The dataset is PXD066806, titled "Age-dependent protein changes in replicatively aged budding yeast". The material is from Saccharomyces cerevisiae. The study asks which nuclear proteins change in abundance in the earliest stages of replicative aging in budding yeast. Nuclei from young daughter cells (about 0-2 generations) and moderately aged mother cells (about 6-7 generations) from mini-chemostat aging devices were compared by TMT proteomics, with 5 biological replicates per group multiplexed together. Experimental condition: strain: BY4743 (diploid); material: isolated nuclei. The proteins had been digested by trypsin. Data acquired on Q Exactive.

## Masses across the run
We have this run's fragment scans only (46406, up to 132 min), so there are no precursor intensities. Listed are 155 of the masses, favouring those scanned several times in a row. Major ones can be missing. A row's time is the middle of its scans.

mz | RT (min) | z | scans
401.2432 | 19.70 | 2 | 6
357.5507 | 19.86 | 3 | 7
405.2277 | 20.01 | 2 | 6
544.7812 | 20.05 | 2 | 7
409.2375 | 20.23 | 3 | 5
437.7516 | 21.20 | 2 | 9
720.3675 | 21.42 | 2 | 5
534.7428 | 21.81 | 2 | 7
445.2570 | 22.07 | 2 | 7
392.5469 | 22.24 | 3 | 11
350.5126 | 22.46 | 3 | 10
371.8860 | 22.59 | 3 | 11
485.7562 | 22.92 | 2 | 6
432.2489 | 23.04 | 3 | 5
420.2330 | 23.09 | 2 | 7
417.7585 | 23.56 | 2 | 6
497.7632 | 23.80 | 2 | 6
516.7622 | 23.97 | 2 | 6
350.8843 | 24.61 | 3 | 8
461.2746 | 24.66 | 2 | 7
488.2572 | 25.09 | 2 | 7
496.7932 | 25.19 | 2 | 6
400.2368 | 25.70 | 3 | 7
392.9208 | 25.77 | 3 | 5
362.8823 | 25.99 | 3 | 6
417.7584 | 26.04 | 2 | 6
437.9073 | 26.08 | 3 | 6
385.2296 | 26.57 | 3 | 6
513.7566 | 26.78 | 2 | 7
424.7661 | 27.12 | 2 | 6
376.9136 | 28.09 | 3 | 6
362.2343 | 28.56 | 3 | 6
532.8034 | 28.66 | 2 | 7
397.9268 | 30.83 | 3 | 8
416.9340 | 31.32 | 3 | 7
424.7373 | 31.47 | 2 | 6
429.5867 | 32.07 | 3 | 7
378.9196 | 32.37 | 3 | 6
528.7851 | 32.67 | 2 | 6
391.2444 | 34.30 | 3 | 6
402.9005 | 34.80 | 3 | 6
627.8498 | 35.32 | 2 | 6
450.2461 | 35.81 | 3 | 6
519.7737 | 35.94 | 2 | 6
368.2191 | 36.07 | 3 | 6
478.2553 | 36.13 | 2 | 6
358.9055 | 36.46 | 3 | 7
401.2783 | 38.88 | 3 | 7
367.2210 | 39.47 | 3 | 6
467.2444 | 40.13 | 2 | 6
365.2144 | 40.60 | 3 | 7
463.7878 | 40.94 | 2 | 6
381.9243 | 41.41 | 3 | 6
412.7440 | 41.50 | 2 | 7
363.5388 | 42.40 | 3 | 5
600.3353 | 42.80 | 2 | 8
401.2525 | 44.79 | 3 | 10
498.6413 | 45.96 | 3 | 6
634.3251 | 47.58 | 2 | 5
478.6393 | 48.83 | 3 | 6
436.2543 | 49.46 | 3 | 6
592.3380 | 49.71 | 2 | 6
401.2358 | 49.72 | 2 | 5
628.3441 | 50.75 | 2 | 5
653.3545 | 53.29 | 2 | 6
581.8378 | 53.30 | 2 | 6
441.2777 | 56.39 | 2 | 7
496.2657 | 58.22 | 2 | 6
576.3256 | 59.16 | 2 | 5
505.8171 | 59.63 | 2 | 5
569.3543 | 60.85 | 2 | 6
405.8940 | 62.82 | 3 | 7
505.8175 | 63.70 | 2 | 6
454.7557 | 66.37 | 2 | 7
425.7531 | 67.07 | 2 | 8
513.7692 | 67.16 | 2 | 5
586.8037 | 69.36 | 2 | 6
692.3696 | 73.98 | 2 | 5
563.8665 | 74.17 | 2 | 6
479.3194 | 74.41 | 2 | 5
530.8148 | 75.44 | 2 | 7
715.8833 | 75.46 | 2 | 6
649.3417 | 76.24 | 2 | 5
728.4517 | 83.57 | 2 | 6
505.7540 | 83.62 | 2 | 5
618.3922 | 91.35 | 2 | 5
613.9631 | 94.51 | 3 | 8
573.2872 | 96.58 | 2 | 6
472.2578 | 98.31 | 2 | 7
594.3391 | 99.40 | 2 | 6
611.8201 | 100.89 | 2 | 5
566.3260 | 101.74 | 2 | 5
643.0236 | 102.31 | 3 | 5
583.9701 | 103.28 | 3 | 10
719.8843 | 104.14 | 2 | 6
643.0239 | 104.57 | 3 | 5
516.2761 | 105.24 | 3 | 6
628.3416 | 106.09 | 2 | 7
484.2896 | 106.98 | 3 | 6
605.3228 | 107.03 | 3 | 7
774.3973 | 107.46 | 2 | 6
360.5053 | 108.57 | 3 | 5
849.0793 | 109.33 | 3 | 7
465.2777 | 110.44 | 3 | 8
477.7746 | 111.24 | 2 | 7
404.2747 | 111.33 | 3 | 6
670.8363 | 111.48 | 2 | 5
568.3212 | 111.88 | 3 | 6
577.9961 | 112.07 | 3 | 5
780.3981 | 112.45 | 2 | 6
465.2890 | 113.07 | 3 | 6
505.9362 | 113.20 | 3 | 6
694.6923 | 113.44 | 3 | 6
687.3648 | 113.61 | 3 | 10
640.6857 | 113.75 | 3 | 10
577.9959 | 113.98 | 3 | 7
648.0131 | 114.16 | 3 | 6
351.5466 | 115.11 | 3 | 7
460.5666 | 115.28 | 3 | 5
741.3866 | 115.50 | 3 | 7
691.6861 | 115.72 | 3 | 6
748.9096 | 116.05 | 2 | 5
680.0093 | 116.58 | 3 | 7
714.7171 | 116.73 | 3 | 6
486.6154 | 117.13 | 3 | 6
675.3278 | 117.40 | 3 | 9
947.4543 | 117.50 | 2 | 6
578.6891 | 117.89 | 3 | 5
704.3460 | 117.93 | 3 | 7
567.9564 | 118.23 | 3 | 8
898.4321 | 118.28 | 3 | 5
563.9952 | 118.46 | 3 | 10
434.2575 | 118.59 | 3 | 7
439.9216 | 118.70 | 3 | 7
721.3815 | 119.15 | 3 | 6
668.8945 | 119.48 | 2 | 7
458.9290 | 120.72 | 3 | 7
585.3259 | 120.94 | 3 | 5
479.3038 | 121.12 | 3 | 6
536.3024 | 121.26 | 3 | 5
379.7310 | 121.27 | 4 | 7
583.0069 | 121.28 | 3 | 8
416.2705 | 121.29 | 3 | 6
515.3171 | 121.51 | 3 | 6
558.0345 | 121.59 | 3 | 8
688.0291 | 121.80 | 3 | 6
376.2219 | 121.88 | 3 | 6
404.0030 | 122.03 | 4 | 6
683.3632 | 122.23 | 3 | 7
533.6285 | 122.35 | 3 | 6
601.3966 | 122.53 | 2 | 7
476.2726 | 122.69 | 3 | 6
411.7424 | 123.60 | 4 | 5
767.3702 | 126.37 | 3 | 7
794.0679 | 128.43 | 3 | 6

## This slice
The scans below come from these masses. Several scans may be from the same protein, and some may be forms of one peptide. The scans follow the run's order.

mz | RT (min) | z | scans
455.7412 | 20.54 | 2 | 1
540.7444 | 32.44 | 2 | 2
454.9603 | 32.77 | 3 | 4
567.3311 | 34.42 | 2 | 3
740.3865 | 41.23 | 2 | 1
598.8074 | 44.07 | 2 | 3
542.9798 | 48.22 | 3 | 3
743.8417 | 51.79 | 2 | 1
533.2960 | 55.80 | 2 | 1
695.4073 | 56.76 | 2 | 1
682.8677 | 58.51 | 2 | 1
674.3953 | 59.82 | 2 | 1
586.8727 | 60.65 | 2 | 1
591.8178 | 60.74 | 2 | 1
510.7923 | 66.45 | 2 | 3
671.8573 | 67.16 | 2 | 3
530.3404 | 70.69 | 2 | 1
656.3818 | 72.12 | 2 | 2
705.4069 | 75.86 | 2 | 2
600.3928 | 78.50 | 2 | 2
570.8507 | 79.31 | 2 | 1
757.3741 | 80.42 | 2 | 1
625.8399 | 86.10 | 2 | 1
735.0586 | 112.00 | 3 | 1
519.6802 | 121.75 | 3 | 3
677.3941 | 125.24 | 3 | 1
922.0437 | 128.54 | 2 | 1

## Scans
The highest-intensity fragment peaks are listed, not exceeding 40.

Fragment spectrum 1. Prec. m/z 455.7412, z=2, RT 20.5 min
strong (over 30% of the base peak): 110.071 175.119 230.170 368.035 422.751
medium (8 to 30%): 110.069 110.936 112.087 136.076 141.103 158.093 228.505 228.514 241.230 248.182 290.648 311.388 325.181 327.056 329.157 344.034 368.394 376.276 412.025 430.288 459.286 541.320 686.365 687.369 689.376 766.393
Proposed peptide: unassigned

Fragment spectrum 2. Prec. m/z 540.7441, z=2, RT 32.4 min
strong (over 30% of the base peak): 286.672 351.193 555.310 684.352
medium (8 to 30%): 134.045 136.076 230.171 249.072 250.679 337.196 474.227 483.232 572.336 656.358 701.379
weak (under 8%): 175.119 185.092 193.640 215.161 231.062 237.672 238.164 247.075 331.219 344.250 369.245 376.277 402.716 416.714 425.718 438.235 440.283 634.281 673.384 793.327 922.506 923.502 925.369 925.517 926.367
Proposed peptide: [TMT6plex]-RADEMDD
Confidence: uncertain, 55%
Source protein: Guanine nucleotide exchange factor SRM1 (SRM1, P21827), if the peptide is right
Labelled peaks: 134.045 (y1); 230.171 (cleaved tag); 231.062 (y2-18); 249.072 (y2); 351.193 (b4(2+)); 416.714 (b5(2+)); 440.283 (b2-17); 474.227 (b6(2+)); 555.310 (b3-17); 572.336 (b3); 673.384 (a4); 684.352 (b4-17); 701.379 (b4)

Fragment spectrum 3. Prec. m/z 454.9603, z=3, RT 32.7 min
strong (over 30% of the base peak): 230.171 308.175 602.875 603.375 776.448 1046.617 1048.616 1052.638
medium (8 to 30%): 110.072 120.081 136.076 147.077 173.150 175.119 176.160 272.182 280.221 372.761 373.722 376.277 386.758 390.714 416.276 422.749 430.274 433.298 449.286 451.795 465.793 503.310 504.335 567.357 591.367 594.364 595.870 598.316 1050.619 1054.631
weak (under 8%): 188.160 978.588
Proposed peptide: [TMT6plex]-K[TMT6plex]GQSAGK[TMT6plex]
Confidence: secure, 99%
Source protein: Large ribosomal subunit protein eL14A (RPL14A, P36105) (or a close relative)
Labelled peaks: 230.171 (cleaved tag); 376.277 (y1); 386.758 (b3(2+)); 430.274 (b4(2+)); 433.298 (y2); 449.286 (parent-17(3+)); 465.793 (b5(2+)); 504.335 (y3); 591.367 (y4); 776.448 (y6)

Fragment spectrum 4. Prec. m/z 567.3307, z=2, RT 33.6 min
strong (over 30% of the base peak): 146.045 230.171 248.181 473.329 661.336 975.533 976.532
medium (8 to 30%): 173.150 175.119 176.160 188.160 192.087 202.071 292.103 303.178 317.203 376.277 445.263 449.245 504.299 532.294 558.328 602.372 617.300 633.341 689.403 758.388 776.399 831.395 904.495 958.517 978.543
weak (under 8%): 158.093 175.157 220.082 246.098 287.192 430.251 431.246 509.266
Proposed peptide: [TMT6plex]-GSGTEPK[TMT6plex]
Confidence: secure, 99%
Source protein: Phosphoribomutase (PRM15, Q03262)
Labelled peaks: 230.171 (cleaved tag); 287.192 (b1); 376.277 (y1); 431.246 (b3); 473.329 (y2); 504.299 (a4); 532.294 (b4); 558.328 (parent-18(2+)); 602.372 (y3); 633.341 (a5); 661.336 (b5); 758.388 (b6)

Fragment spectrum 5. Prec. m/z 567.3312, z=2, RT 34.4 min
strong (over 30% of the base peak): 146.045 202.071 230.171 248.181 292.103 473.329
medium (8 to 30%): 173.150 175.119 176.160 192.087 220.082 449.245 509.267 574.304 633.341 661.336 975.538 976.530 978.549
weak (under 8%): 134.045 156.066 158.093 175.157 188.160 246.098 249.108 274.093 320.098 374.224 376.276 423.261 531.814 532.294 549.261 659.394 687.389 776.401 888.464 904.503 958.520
The same precursor as scan 4. Recurring here: scan 4's b4, b5, y1 and y2.
Proposed peptide: [TMT6plex]-GSGTEPK[TMT6plex]
Confidence: probable, 90%
Source protein: Phosphoribomutase (PRM15, Q03262)
Labelled peaks: 230.171 (cleaved tag); 374.224 (b2); 376.276 (y1); 473.329 (y2); 532.294 (b4); 633.341 (a5); 661.336 (b5)

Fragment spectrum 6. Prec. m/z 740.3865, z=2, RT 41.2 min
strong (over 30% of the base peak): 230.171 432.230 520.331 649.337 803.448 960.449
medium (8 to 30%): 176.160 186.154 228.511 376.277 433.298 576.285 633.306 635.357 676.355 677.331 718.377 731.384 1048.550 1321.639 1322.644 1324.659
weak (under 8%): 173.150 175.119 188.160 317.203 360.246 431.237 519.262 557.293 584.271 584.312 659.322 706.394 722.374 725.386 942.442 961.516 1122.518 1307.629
Proposed peptide: [TMT6plex]-SDSGTPADSGK[TMT6plex]
Confidence: secure, 99%
Source protein: Chromatin structure-remodeling complex protein RSC6 (RSC6, P25632)
Labelled peaks: 230.171 (cleaved tag); 317.203 (b1); 376.277 (y1); 432.230 (b2); 433.298 (y2); 519.262 (b3); 520.331 (y3); 576.285 (b4); 635.357 (y4); 649.337 (a5); 659.322 (b5-18); 677.331 (b5); 706.394 (y5); 731.384 (parent-18(2+)); 803.448 (y6); 942.442 (b8-18); 960.449 (b8); 961.516 (y8); 1048.550 (y9)

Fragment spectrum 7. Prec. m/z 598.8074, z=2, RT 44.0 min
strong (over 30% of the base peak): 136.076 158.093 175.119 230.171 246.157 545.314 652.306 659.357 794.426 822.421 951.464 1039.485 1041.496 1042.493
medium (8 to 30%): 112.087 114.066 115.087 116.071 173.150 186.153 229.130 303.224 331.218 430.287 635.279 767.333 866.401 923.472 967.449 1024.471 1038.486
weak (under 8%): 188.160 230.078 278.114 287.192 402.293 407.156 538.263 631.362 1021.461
Proposed peptide: [TMT6plex]-TVDNYEAR
Confidence: secure, 99%
Source protein: H/ACA ribonucleoprotein complex subunit NHP2 (NHP2, P32495)
Labelled peaks: 112.087 (immonium R-17); 136.076 (immonium Y); 158.093 (y1-17); 175.119 (y1); 229.130 (y2-17); 230.078 (int(DN)); 230.171 (cleaved tag); 246.157 (y2); 278.114 (int(NY)); 303.224 (a1); 331.218 (b1); 402.293 (a2); 407.156 (int(NYE)); 430.287 (b2); 538.263 (y4); 545.314 (b3); 631.362 (a4); 635.279 (y5-17); 652.306 (y5); 659.357 (b4); 767.333 (y6); 794.426 (a5); 822.421 (b5); 866.401 (y7); 923.472 (a6); 951.464 (b6)

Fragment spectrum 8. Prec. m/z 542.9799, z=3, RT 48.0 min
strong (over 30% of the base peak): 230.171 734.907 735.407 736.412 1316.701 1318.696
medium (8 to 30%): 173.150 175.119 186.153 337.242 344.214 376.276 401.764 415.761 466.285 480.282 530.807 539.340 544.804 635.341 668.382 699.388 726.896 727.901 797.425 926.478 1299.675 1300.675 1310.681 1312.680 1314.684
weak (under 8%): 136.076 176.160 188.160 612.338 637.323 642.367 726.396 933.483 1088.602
Proposed peptide: [TMT6plex]-NK[TMT6plex]EEEYK[TMT6plex]
Confidence: secure, 99%
Source protein: H/ACA ribonucleoprotein complex subunit NHP2 (NHP2, P32495)
Labelled peaks: 136.076 (immonium Y); 230.171 (cleaved tag); 344.214 (b1); 376.276 (y1); 415.761 (b3(2+)); 480.282 (b4(2+)); 539.340 (y2); 544.804 (b5(2+)); 642.367 (y6(2+)); 668.382 (y3); 797.425 (y4); 1088.602 (b5)

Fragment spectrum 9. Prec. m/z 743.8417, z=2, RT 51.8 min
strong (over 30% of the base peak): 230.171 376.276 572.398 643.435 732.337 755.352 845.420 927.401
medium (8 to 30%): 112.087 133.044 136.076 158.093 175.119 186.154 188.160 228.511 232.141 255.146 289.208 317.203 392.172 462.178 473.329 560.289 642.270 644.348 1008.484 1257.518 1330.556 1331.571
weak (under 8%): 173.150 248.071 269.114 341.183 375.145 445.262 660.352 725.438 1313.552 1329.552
Proposed peptide: [TMT6plex]-SQDGDLYSC[Carbamidomethyl]GR
Confidence: secure, 99%
Source protein: Guanine nucleotide exchange factor SRM1 (SRM1, P21827)
Labelled peaks: 112.087 (immonium R-17); 133.044 (immonium C(cam)); 136.076 (immonium Y); 158.093 (y1-17); 175.119 (y1); 230.171 (cleaved tag); 232.141 (y2); 248.071 (int(SC[Carbamidomethyl])); 289.208 (a1); 317.203 (b1); 375.145 (y3-17); 392.172 (y3); 445.262 (b2); 462.178 (y4-17); 560.289 (b3); 642.270 (y5); 732.337 (b5); 755.352 (y6); 845.420 (b6); 927.401 (y8); 1008.484 (b7)

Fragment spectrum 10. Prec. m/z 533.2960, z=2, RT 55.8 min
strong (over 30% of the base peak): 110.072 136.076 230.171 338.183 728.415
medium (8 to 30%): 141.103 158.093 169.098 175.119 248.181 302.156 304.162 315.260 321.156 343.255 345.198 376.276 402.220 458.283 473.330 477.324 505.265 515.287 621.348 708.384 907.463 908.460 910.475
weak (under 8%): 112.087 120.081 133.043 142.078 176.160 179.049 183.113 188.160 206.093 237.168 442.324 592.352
Proposed peptide: [TMT6plex]-IVGNDYR
Confidence: probable, 95%
Source protein: Urea amidolyase (DUR1,2, P32528)
Labelled peaks: 112.087 (immonium R-17); 136.076 (immonium Y); 158.093 (y1-17); 175.119 (y1); 230.171 (cleaved tag); 315.260 (a1); 321.156 (y2-17); 338.183 (y2); 343.255 (b1); 442.324 (b2); 728.415 (b5)

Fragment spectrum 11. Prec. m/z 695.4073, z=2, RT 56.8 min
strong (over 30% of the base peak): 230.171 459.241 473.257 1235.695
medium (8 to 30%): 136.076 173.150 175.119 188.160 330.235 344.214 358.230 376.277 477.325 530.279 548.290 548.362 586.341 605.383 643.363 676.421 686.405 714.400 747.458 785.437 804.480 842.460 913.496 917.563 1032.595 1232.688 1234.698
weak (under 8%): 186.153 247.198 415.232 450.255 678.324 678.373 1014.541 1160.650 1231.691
Proposed peptide: [TMT6plex]-QDLGAAGATK[TMT6plex]
Confidence: secure, 99%
Source protein: H/ACA ribonucleoprotein complex subunit NHP2 (NHP2, P32495)
Labelled peaks: 230.171 (cleaved tag); 330.235 (a1); 358.230 (b1); 376.277 (y1); 473.257 (b2); 477.325 (y2); 548.362 (y3); 586.341 (b3); 605.383 (y4); 643.363 (b4); 676.421 (y5); 686.405 (parent-18(2+)); 714.400 (b5); 747.458 (y6); 785.437 (b6); 804.480 (y7); 842.460 (b7); 913.496 (b8); 917.563 (y8); 1014.541 (b9); 1032.595 (y9)

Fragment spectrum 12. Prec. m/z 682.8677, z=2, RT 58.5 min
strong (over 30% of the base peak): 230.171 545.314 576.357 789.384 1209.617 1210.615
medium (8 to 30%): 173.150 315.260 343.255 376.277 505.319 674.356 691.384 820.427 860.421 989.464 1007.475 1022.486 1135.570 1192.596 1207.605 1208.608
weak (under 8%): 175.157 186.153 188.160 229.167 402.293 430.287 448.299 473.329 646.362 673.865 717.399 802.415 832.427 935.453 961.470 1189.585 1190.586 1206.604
Proposed peptide: [TMT6plex]-LSDEDAEK[TMT6plex]
Confidence: secure, 99%
Source protein: Guanine nucleotide exchange factor SRM1 (SRM1, P21827)
Labelled peaks: 230.171 (cleaved tag); 315.260 (a1); 343.255 (b1); 376.277 (y1); 402.293 (a2); 430.287 (b2); 505.319 (y2); 545.314 (b3); 576.357 (y3); 646.362 (a4); 673.865 (parent-18(2+)); 674.356 (b4); 691.384 (y4); 789.384 (b5); 802.415 (y5-18); 820.427 (y5); 832.427 (a6); 860.421 (b6); 935.453 (y6); 961.470 (a7); 989.464 (b7); 1022.486 (y7)

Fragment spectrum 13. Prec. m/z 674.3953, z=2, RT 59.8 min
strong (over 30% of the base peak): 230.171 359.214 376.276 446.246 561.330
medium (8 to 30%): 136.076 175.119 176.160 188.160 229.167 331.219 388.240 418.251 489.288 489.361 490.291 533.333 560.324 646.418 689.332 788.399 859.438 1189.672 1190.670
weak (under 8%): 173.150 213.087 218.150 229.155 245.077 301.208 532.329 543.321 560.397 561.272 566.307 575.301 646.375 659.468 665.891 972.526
Proposed peptide: [TMT6plex]-ESQDVAIK[TMT6plex]
Confidence: secure, 99%
Source protein: Urea amidolyase (DUR1,2, P32528)
Labelled peaks: 230.171 (cleaved tag); 331.219 (a1); 359.214 (b1); 376.276 (y1); 418.251 (a2); 446.246 (b2); 489.361 (y2); 560.397 (y3); 659.468 (y4); 665.891 (parent-17(2+)); 689.332 (b4); 788.399 (b5); 859.438 (b6); 972.526 (b7)

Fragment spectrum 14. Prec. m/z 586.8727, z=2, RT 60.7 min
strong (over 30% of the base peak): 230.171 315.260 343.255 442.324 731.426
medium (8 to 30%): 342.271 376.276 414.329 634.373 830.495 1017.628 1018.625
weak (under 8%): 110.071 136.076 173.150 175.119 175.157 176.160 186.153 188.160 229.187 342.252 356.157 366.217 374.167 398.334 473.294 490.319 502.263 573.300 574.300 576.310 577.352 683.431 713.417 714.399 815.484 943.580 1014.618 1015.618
Proposed peptide: [TMT6plex]-IVPGSNK[TMT6plex]
Confidence: secure, 99%
Source protein: H/ACA ribonucleoprotein complex subunit NHP2 (NHP2, P32495)
Labelled peaks: 230.171 (cleaved tag); 315.260 (a1); 343.255 (b1); 356.157 (int(PGSN)); 366.217 (y5(2+)); 376.276 (y1); 414.329 (a2); 442.324 (b2); 473.294 (y2-17); 490.319 (y2); 577.352 (y3); 634.373 (y4); 683.431 (b5); 713.417 (y5-18); 714.399 (y5-17); 731.426 (y5); 830.495 (y6)

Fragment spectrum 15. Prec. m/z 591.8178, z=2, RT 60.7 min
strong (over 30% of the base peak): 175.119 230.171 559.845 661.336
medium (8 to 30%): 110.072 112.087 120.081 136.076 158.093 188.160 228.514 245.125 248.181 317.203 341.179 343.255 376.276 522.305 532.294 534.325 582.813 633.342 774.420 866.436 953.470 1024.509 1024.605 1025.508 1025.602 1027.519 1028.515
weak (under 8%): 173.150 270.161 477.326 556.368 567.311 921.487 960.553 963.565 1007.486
Proposed peptide: [TMT6plex]-SSQELFSR
Confidence: secure, 99%
Source protein: Trehalose synthase complex regulatory subunit TSL1 (TSL1, P38427)
Labelled peaks: 112.087 (immonium R-17); 120.081 (immonium F); 158.093 (y1-17); 175.119 (y1); 230.171 (cleaved tag); 245.125 (y2-17); 317.203 (b1); 522.305 (y4); 532.294 (b3); 582.813 (parent-18(2+)); 633.342 (y5-18); 661.336 (b4); 774.420 (b5); 866.436 (y7); 921.487 (b6)

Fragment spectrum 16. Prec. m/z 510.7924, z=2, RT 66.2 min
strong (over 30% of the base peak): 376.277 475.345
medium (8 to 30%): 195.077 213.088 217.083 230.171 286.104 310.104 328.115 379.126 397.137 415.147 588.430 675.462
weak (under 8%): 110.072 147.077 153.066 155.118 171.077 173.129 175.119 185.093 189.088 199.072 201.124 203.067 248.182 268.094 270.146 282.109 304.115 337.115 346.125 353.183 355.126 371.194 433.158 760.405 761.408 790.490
Proposed peptide: [Acetyl]-STDSIVK[TMT6plex]
Confidence: secure, 99%
Source protein: Large ribosomal subunit protein eL14A (RPL14A, P36105) (or a close relative)
Labelled peaks: 173.129 (int(SI-28)); 189.088 (int(TD-28)); 199.072 (int(TD-18)); 201.124 (int(SI)); 203.067 (int(DS)); 213.088 (b2-18); 217.083 (int(TD)); 230.171 (cleaved tag); 286.104 (int(TDS-18)); 304.115 (int(TDS)); 328.115 (b3-18); 346.125 (b3); 376.277 (y1); 415.147 (b4-18); 433.158 (b4); 475.345 (y2); 588.430 (y3); 675.462 (y4); 790.490 (y5)

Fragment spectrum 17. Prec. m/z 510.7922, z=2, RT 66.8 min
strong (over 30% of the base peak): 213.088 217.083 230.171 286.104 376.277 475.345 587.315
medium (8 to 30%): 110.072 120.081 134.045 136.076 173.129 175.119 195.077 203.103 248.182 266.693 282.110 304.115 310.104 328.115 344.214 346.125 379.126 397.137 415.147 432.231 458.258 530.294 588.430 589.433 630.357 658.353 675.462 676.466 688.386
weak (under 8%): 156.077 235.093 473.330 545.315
Same precursor as scan 16. Recurring here: that scan's b3, y1, y2, y3 and y4.
Proposed peptide: [Acetyl]-STDSIVK[TMT6plex]
Confidence: secure, 99%
Source protein: Large ribosomal subunit protein eL14A (RPL14A, P36105) (or a close relative)
Labelled peaks: 203.103 (a2); 213.088 (b2-18); 230.171 (cleaved tag); 286.104 (int(TDS-18)); 304.115 (int(TDS)); 328.115 (b3-18); 346.125 (b3); 376.277 (y1); 415.147 (b4-18); 475.345 (y2); 588.430 (y3); 675.462 (y4)

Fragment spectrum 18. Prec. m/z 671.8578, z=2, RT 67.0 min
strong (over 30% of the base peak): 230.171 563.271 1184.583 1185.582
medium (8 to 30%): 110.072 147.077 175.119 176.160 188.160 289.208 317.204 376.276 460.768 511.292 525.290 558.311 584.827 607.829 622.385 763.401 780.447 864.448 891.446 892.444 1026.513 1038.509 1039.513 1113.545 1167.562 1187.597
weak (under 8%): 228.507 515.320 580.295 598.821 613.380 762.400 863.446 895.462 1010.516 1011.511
Proposed peptide: [TMT6plex]-SMDK[TMT6plex]EFQ
Confidence: secure, 98%
Source protein: Phosphoribomutase (PRM15, Q03262)
Labelled peaks: 147.077 (y1); 230.171 (cleaved tag); 289.208 (a1); 317.204 (b1); 460.768 (b4(2+)); 525.290 (b5(2+)); 563.271 (b3); 598.821 (b6(2+)); 780.447 (y4); 1026.513 (y6)

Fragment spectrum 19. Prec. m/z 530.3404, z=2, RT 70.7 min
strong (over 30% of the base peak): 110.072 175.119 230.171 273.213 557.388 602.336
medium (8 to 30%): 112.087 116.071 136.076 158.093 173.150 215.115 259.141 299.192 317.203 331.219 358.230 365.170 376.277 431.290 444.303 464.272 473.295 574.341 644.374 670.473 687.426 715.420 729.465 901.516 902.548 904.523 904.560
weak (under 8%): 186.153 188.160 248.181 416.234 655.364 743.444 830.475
Proposed peptide: [TMT6plex]-TLLINTR
Confidence: favoured, 80%
Alternatives: [TMT6plex]-TLLLNTR [outside chance, 15%]
Leucine and isoleucine cannot be told apart here.
Source protein: Serine/threonine-protein kinase DBF20 (DBF20, P32328) (or a close relative)
Labelled peaks (best match): 112.087 (immonium R-17); 158.093 (y1-17); 175.119 (y1); 230.171 (cleaved tag); 259.141 (y2-17); 331.219 (b1); 444.303 (b2); 557.388 (b3); 670.473 (b4); 729.465 (y6)

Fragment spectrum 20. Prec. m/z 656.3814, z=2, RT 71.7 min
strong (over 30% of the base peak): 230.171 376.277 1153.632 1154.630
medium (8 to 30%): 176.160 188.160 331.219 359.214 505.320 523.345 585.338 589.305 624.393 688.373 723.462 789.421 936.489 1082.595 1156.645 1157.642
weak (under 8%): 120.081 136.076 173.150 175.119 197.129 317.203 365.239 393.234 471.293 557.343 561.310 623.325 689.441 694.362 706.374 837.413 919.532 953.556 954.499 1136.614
Proposed peptide: [TMT6plex]-YTEALEK[TMT6plex]
Confidence: favoured, 65%
Source protein: Exocyst complex component SEC8 (SEC8, P32855), if the peptide is right
Labelled peaks: 136.076 (immonium Y); 230.171 (cleaved tag); 365.239 (a1); 376.277 (y1); 393.234 (b1); 505.320 (y2); 623.325 (b3); 689.441 (y4); 694.362 (b4); 919.532 (y6); 936.489 (b6)

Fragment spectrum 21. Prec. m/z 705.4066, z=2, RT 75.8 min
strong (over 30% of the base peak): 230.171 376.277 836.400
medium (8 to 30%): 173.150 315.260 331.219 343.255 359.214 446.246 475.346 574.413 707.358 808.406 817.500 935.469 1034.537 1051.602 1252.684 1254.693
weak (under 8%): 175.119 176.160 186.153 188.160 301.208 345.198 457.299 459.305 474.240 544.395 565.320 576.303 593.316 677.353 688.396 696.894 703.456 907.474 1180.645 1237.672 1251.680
Proposed peptide: [TMT6plex]-ESFNEVVK[TMT6plex]
Confidence: secure, 99%
Source protein: H/ACA ribonucleoprotein complex subunit NHP2 (NHP2, P32495)
Labelled peaks: 230.171 (cleaved tag); 331.219 (a1); 359.214 (b1); 376.277 (y1); 446.246 (b2); 475.346 (y2); 565.320 (a3); 574.413 (y3); 593.316 (b3); 696.894 (parent-17(2+)); 703.456 (y4); 707.358 (b4); 808.406 (a5); 817.500 (y5); 836.400 (b5); 907.474 (a6); 935.469 (b6); 1034.537 (b7); 1051.602 (y7)

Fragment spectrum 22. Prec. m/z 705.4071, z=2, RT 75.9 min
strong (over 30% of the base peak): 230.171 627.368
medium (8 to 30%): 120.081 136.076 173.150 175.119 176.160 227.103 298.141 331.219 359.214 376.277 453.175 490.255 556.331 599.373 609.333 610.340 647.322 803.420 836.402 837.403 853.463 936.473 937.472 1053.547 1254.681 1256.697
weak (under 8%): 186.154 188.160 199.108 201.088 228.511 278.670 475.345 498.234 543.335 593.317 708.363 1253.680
The same precursor as scan 21 and at about the same time. The peaks in common include that scan's b1, b3, b5, y1 and y2.
Proposed peptide: [TMT6plex]-ESFNEVVK[TMT6plex]
Confidence: secure, 99%
Source protein: H/ACA ribonucleoprotein complex subunit NHP2 (NHP2, P32495)
Labelled peaks: 120.081 (immonium F); 230.171 (cleaved tag); 331.219 (a1); 359.214 (b1); 376.277 (y1); 475.345 (y2); 593.317 (b3); 836.402 (b5)

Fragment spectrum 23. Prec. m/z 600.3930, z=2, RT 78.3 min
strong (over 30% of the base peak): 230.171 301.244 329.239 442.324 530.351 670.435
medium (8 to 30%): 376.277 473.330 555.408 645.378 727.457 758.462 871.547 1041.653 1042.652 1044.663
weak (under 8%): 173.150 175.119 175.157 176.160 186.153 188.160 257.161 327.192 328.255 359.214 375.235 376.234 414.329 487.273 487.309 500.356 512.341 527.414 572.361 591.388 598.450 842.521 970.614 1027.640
Proposed peptide: [TMT6plex]-VLIDGPK[TMT6plex]
Confidence: secure, 99%
Source protein: Large ribosomal subunit protein eL14A (RPL14A, P36105) (or a close relative)
Labelled peaks: 230.171 (cleaved tag); 301.244 (a1); 329.239 (b1); 376.277 (y1); 414.329 (a2); 442.324 (b2); 473.330 (y2); 512.341 (y3-18); 527.414 (a3); 530.351 (y3); 555.408 (b3); 591.388 (parent-18(2+)); 645.378 (y4); 670.435 (b4); 727.457 (b5); 758.462 (y5); 871.547 (y6)

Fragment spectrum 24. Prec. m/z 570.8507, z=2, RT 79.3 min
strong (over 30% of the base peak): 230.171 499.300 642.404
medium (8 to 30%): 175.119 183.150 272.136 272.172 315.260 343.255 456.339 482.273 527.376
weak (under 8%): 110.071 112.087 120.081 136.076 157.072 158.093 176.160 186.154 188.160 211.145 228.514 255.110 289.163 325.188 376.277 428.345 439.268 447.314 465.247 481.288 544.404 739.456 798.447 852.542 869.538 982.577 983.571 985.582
Proposed peptide: [TMT6plex]-LIADPINR
Confidence: secure, 99%
Source protein: Serine/threonine-protein kinase DBF20 (DBF20, P32328) (or a close relative)
Labelled peaks: 112.087 (immonium R-17); 158.093 (y1-17); 175.119 (y1); 183.150 (int(PI-28)); 211.145 (int(PI)); 230.171 (cleaved tag); 272.136 (y2-17); 289.163 (y2); 315.260 (a1); 325.188 (int(PIN)); 343.255 (b1); 428.345 (a2); 456.339 (b2); 481.288 (y4-18); 482.273 (y4-17); 499.300 (y4); 527.376 (b3); 642.404 (b4); 739.456 (b5); 798.447 (y7); 852.542 (b6)

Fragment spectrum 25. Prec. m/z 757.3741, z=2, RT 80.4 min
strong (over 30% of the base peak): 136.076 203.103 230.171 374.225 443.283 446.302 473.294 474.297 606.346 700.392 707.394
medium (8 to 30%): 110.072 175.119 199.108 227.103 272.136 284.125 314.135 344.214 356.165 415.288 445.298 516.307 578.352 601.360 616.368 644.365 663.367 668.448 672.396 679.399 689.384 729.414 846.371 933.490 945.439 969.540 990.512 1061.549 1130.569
Proposed peptide: [TMT6plex]-NVYTPEGASYPS
Confidence: secure, 99%
Source protein: Phosphoribomutase (PRM15, Q03262)
Labelled peaks: 136.076 (immonium Y); 199.108 (int(TP)); 203.103 (y2); 227.103 (int(PE)); 230.171 (cleaved tag); 284.125 (int(PEG)); 344.214 (b1); 415.288 (a2); 443.283 (b2); 578.352 (a3); 606.346 (b3); 679.399 (a4); 689.384 (b4-18); 707.394 (b4); 933.490 (b6); 990.512 (b7); 1061.549 (b8); 1130.569 (b9-18)

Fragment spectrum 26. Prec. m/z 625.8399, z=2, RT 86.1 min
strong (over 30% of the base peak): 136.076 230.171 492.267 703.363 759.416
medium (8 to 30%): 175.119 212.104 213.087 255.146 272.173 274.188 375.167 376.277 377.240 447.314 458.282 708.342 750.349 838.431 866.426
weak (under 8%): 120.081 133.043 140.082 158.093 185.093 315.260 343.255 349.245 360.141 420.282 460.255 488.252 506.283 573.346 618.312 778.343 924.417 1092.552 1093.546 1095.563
Proposed peptide: [TMT6plex]-FDPNYIPR
Confidence: secure, 99%
Source protein: Protein SVP26 (SVP26, P38869)
Labelled peaks: 120.081 (immonium F); 136.076 (immonium Y); 158.093 (y1-17); 175.119 (y1); 185.093 (int(DP-28)); 212.104 (int(PN)); 213.087 (int(DP)); 230.171 (cleaved tag); 255.146 (y2-17); 272.173 (y2); 349.245 (a1); 375.167 (int(PNY)); 377.240 (b1); 488.252 (int(PNYI)); 492.267 (b2); 703.363 (b4); 759.416 (y6); 838.431 (a5); 866.426 (b5)

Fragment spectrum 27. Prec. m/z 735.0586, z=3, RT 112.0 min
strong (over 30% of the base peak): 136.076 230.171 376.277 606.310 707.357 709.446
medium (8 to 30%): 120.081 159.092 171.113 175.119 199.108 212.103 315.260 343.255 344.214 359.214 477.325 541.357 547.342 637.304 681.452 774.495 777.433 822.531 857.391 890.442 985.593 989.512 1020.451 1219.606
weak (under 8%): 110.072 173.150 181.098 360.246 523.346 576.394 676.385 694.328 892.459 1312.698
Proposed peptide: [TMT6plex]-EYN[Deamidated]GYYVVPNPTVTK[TMT6plex]
Confidence: secure, 98%
Source protein: Phosphoribomutase (PRM15, Q03262)
Labelled peaks: 136.076 (immonium Y); 230.171 (cleaved tag); 359.214 (b1); 376.277 (y1); 477.325 (y2); 576.394 (y3); 637.304 (b3); 694.328 (b4); 774.495 (y5); 857.391 (b5); 985.593 (y7); 1020.451 (b6)

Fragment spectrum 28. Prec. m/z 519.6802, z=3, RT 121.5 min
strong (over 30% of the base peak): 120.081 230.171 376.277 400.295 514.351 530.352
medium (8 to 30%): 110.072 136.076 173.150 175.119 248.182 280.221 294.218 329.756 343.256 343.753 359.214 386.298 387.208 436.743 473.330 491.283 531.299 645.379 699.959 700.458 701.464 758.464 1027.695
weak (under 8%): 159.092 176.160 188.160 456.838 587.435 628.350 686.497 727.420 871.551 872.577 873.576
Relative to scan 23, this peptide measures about 357.25 Da heavier. Shared peaks include scan 23's y1, y2, y3, y4, y5 and y6. Shifted by that mass: that scan's b1 to 686.497 (b2 here), b4 to 1027.695 (b5 here).
Proposed peptide: [TMT6plex]-K[TMT6plex]VLIDGPK[TMT6plex]
Confidence: secure, 99%
Source protein: Large ribosomal subunit protein eL14A (RPL14A, P36105) (or a close relative)
Labelled peaks: 230.171 (cleaved tag); 294.218 (b1(2+)); 343.753 (b2(2+)); 376.277 (y1); 400.295 (b3(2+)); 456.838 (b4(2+)); 473.330 (y2); 514.351 (b5(2+)); 530.352 (y3); 587.435 (b1); 628.350 (y4-17); 645.379 (y4); 686.497 (b2); 758.464 (y5); 871.551 (y6); 1027.695 (b5)

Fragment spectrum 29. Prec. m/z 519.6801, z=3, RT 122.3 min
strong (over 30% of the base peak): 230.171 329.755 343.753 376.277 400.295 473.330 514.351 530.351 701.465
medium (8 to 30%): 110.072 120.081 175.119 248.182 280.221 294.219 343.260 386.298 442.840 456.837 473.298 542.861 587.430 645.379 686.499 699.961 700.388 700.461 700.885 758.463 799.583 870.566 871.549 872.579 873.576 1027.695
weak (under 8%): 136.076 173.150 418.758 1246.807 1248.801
The same precursor as scan 28. Recurring here: that scan's b5, b5(2+), y1, y2, y3, y4, y5 and y6.
Proposed peptide: [TMT6plex]-K[TMT6plex]VLIDGPK[TMT6plex]
Confidence: secure, 99%
Source protein: Large ribosomal subunit protein eL14A (RPL14A, P36105) (or a close relative)
Labelled peaks: 230.171 (cleaved tag); 294.219 (b1(2+)); 343.753 (b2(2+)); 376.277 (y1); 400.295 (b3(2+)); 456.837 (b4(2+)); 473.330 (y2); 514.351 (b5(2+)); 530.351 (y3); 542.861 (b6(2+)); 587.430 (b1); 645.379 (y4); 686.499 (b2); 758.463 (y5); 799.583 (b3); 871.549 (y6); 1027.695 (b5)

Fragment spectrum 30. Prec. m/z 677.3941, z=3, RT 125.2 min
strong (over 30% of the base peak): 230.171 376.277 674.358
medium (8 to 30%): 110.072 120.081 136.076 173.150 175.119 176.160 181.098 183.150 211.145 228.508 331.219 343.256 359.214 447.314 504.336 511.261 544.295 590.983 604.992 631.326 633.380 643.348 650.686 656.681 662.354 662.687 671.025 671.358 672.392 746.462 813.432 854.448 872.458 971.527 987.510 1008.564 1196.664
Proposed peptide: [TMT6plex]-ESLDPTVISIIEGAK[TMT6plex]
Confidence: secure, 99%
Source protein: Urea amidolyase (DUR1,2, P32528)
Labelled peaks: 230.171 (cleaved tag); 331.219 (a1); 359.214 (b1); 376.277 (y1); 447.314 (y2); 504.336 (y3); 633.380 (y4); 674.358 (b4); 746.462 (y5); 854.448 (b6-18); 872.458 (b6); 971.527 (b7)

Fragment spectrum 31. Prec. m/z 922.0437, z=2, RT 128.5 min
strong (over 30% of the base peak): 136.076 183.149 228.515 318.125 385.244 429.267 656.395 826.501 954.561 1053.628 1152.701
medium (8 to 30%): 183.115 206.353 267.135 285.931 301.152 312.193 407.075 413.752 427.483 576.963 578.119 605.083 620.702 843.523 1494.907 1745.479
Proposed peptide: [TMT6plex]-QAINLGQVVLTPLTF
Confidence: secure, 99%
Source protein: Large ribosomal subunit protein eL14A (RPL14A, P36105) (or a close relative)
Labelled peaks: 267.135 (y2); 312.193 (int(LTP)); 429.267 (b2); 656.395 (b4); 826.501 (b6); 954.561 (b7); 1053.628 (b8); 1152.701 (b9)

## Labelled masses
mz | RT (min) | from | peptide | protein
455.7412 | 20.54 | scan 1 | unknown | -
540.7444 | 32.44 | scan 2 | [TMT6plex]-RADEMDD (uncertain) | SRM1, if the peptide is right
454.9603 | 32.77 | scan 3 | [TMT6plex]-K[TMT6plex]GQSAGK[TMT6plex] | RPL14A (or a close relative)
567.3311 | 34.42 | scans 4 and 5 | [TMT6plex]-GSGTEPK[TMT6plex] | PRM15
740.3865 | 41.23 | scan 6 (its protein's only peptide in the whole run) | [TMT6plex]-SDSGTPADSGK[TMT6plex] | RSC6 (rests on one peptide)
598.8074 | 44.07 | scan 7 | [TMT6plex]-TVDNYEAR | NHP2
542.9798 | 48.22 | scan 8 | [TMT6plex]-NK[TMT6plex]EEEYK[TMT6plex] | NHP2
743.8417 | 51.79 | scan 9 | [TMT6plex]-SQDGDLYSC[Carbamidomethyl]GR | SRM1
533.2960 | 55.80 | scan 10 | [TMT6plex]-IVGNDYR | DUR1,2
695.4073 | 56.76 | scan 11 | [TMT6plex]-QDLGAAGATK[TMT6plex] | NHP2
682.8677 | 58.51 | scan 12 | [TMT6plex]-LSDEDAEK[TMT6plex] | SRM1
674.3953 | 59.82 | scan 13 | [TMT6plex]-ESQDVAIK[TMT6plex] | DUR1,2
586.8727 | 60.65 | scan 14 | [TMT6plex]-IVPGSNK[TMT6plex] | NHP2
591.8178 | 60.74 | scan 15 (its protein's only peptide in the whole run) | [TMT6plex]-SSQELFSR | TSL1 (rests on one peptide)
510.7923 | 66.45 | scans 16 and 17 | [Acetyl]-STDSIVK[TMT6plex] | RPL14A (or a close relative)
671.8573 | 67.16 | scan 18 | [TMT6plex]-SMDK[TMT6plex]EFQ | PRM15
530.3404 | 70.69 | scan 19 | [TMT6plex]-TLLINTR (I or L uncertain) | DBF20 (or a close relative)
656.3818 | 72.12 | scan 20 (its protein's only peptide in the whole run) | [TMT6plex]-YTEALEK[TMT6plex] (uncertain) | SEC8, if the peptide is right (rests on one peptide)
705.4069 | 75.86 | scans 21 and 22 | [TMT6plex]-ESFNEVVK[TMT6plex] | NHP2
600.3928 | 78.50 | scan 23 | [TMT6plex]-VLIDGPK[TMT6plex] | RPL14A (or a close relative)
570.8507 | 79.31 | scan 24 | [TMT6plex]-LIADPINR | DBF20 (or a close relative)
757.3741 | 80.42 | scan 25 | [TMT6plex]-NVYTPEGASYPS | PRM15
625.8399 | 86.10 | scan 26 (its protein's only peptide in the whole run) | [TMT6plex]-FDPNYIPR | SVP26 (rests on one peptide)
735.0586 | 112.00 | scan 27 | [TMT6plex]-EYN[Deamidated]GYYVVPNPTVTK[TMT6plex] | PRM15
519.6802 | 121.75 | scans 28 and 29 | [TMT6plex]-K[TMT6plex]VLIDGPK[TMT6plex] | RPL14A (or a close relative)
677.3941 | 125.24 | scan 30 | [TMT6plex]-ESLDPTVISIIEGAK[TMT6plex] | DUR1,2
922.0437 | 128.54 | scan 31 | [TMT6plex]-QAINLGQVVLTPLTF | RPL14A (or a close relative)

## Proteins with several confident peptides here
- Scans 3, 16, 17, 23, 28, 29 and 31: 5 peptides of Large ribosomal subunit protein eL14A (RPL14A, P36105). These scans cover residues 2-8, 25-31, 43-50 and 56-70 of its 138 residues. Each could also come from a close relative.
- Scans 4, 5, 18, 25 and 27: 4 peptides of Phosphoribomutase (PRM15, Q03262). These scans cover residues 365-371, 482-496, 504-515 and 574-580 of its 622 residues.
- Scans 7, 8, 11, 14, 21 and 22: 5 peptides of H/ACA ribonucleoprotein complex subunit NHP2 (NHP2, P32495). These scans cover residues 16-23, 108-117, 125-131 and 137-151 of its 156 residues.
- Scans 9 and 12: 2 peptides of Guanine nucleotide exchange factor SRM1 (SRM1, P21827). These scans cover residues 346-356 and 468-475 of its 482 residues. Scan 2 may belong here too.
- Scans 10, 13 and 30: 3 peptides of Urea amidolyase (DUR1,2, P32528). These scans cover residues 336-350, 1122-1128 and 1392-1399 of its 1835 residues.
- Scans 19 and 24: 2 peptides of Serine/threonine-protein kinase DBF20 (DBF20, P32328). These scans cover residues 256-262 and 449-456 of its 564 residues. Each could also come from a close relative.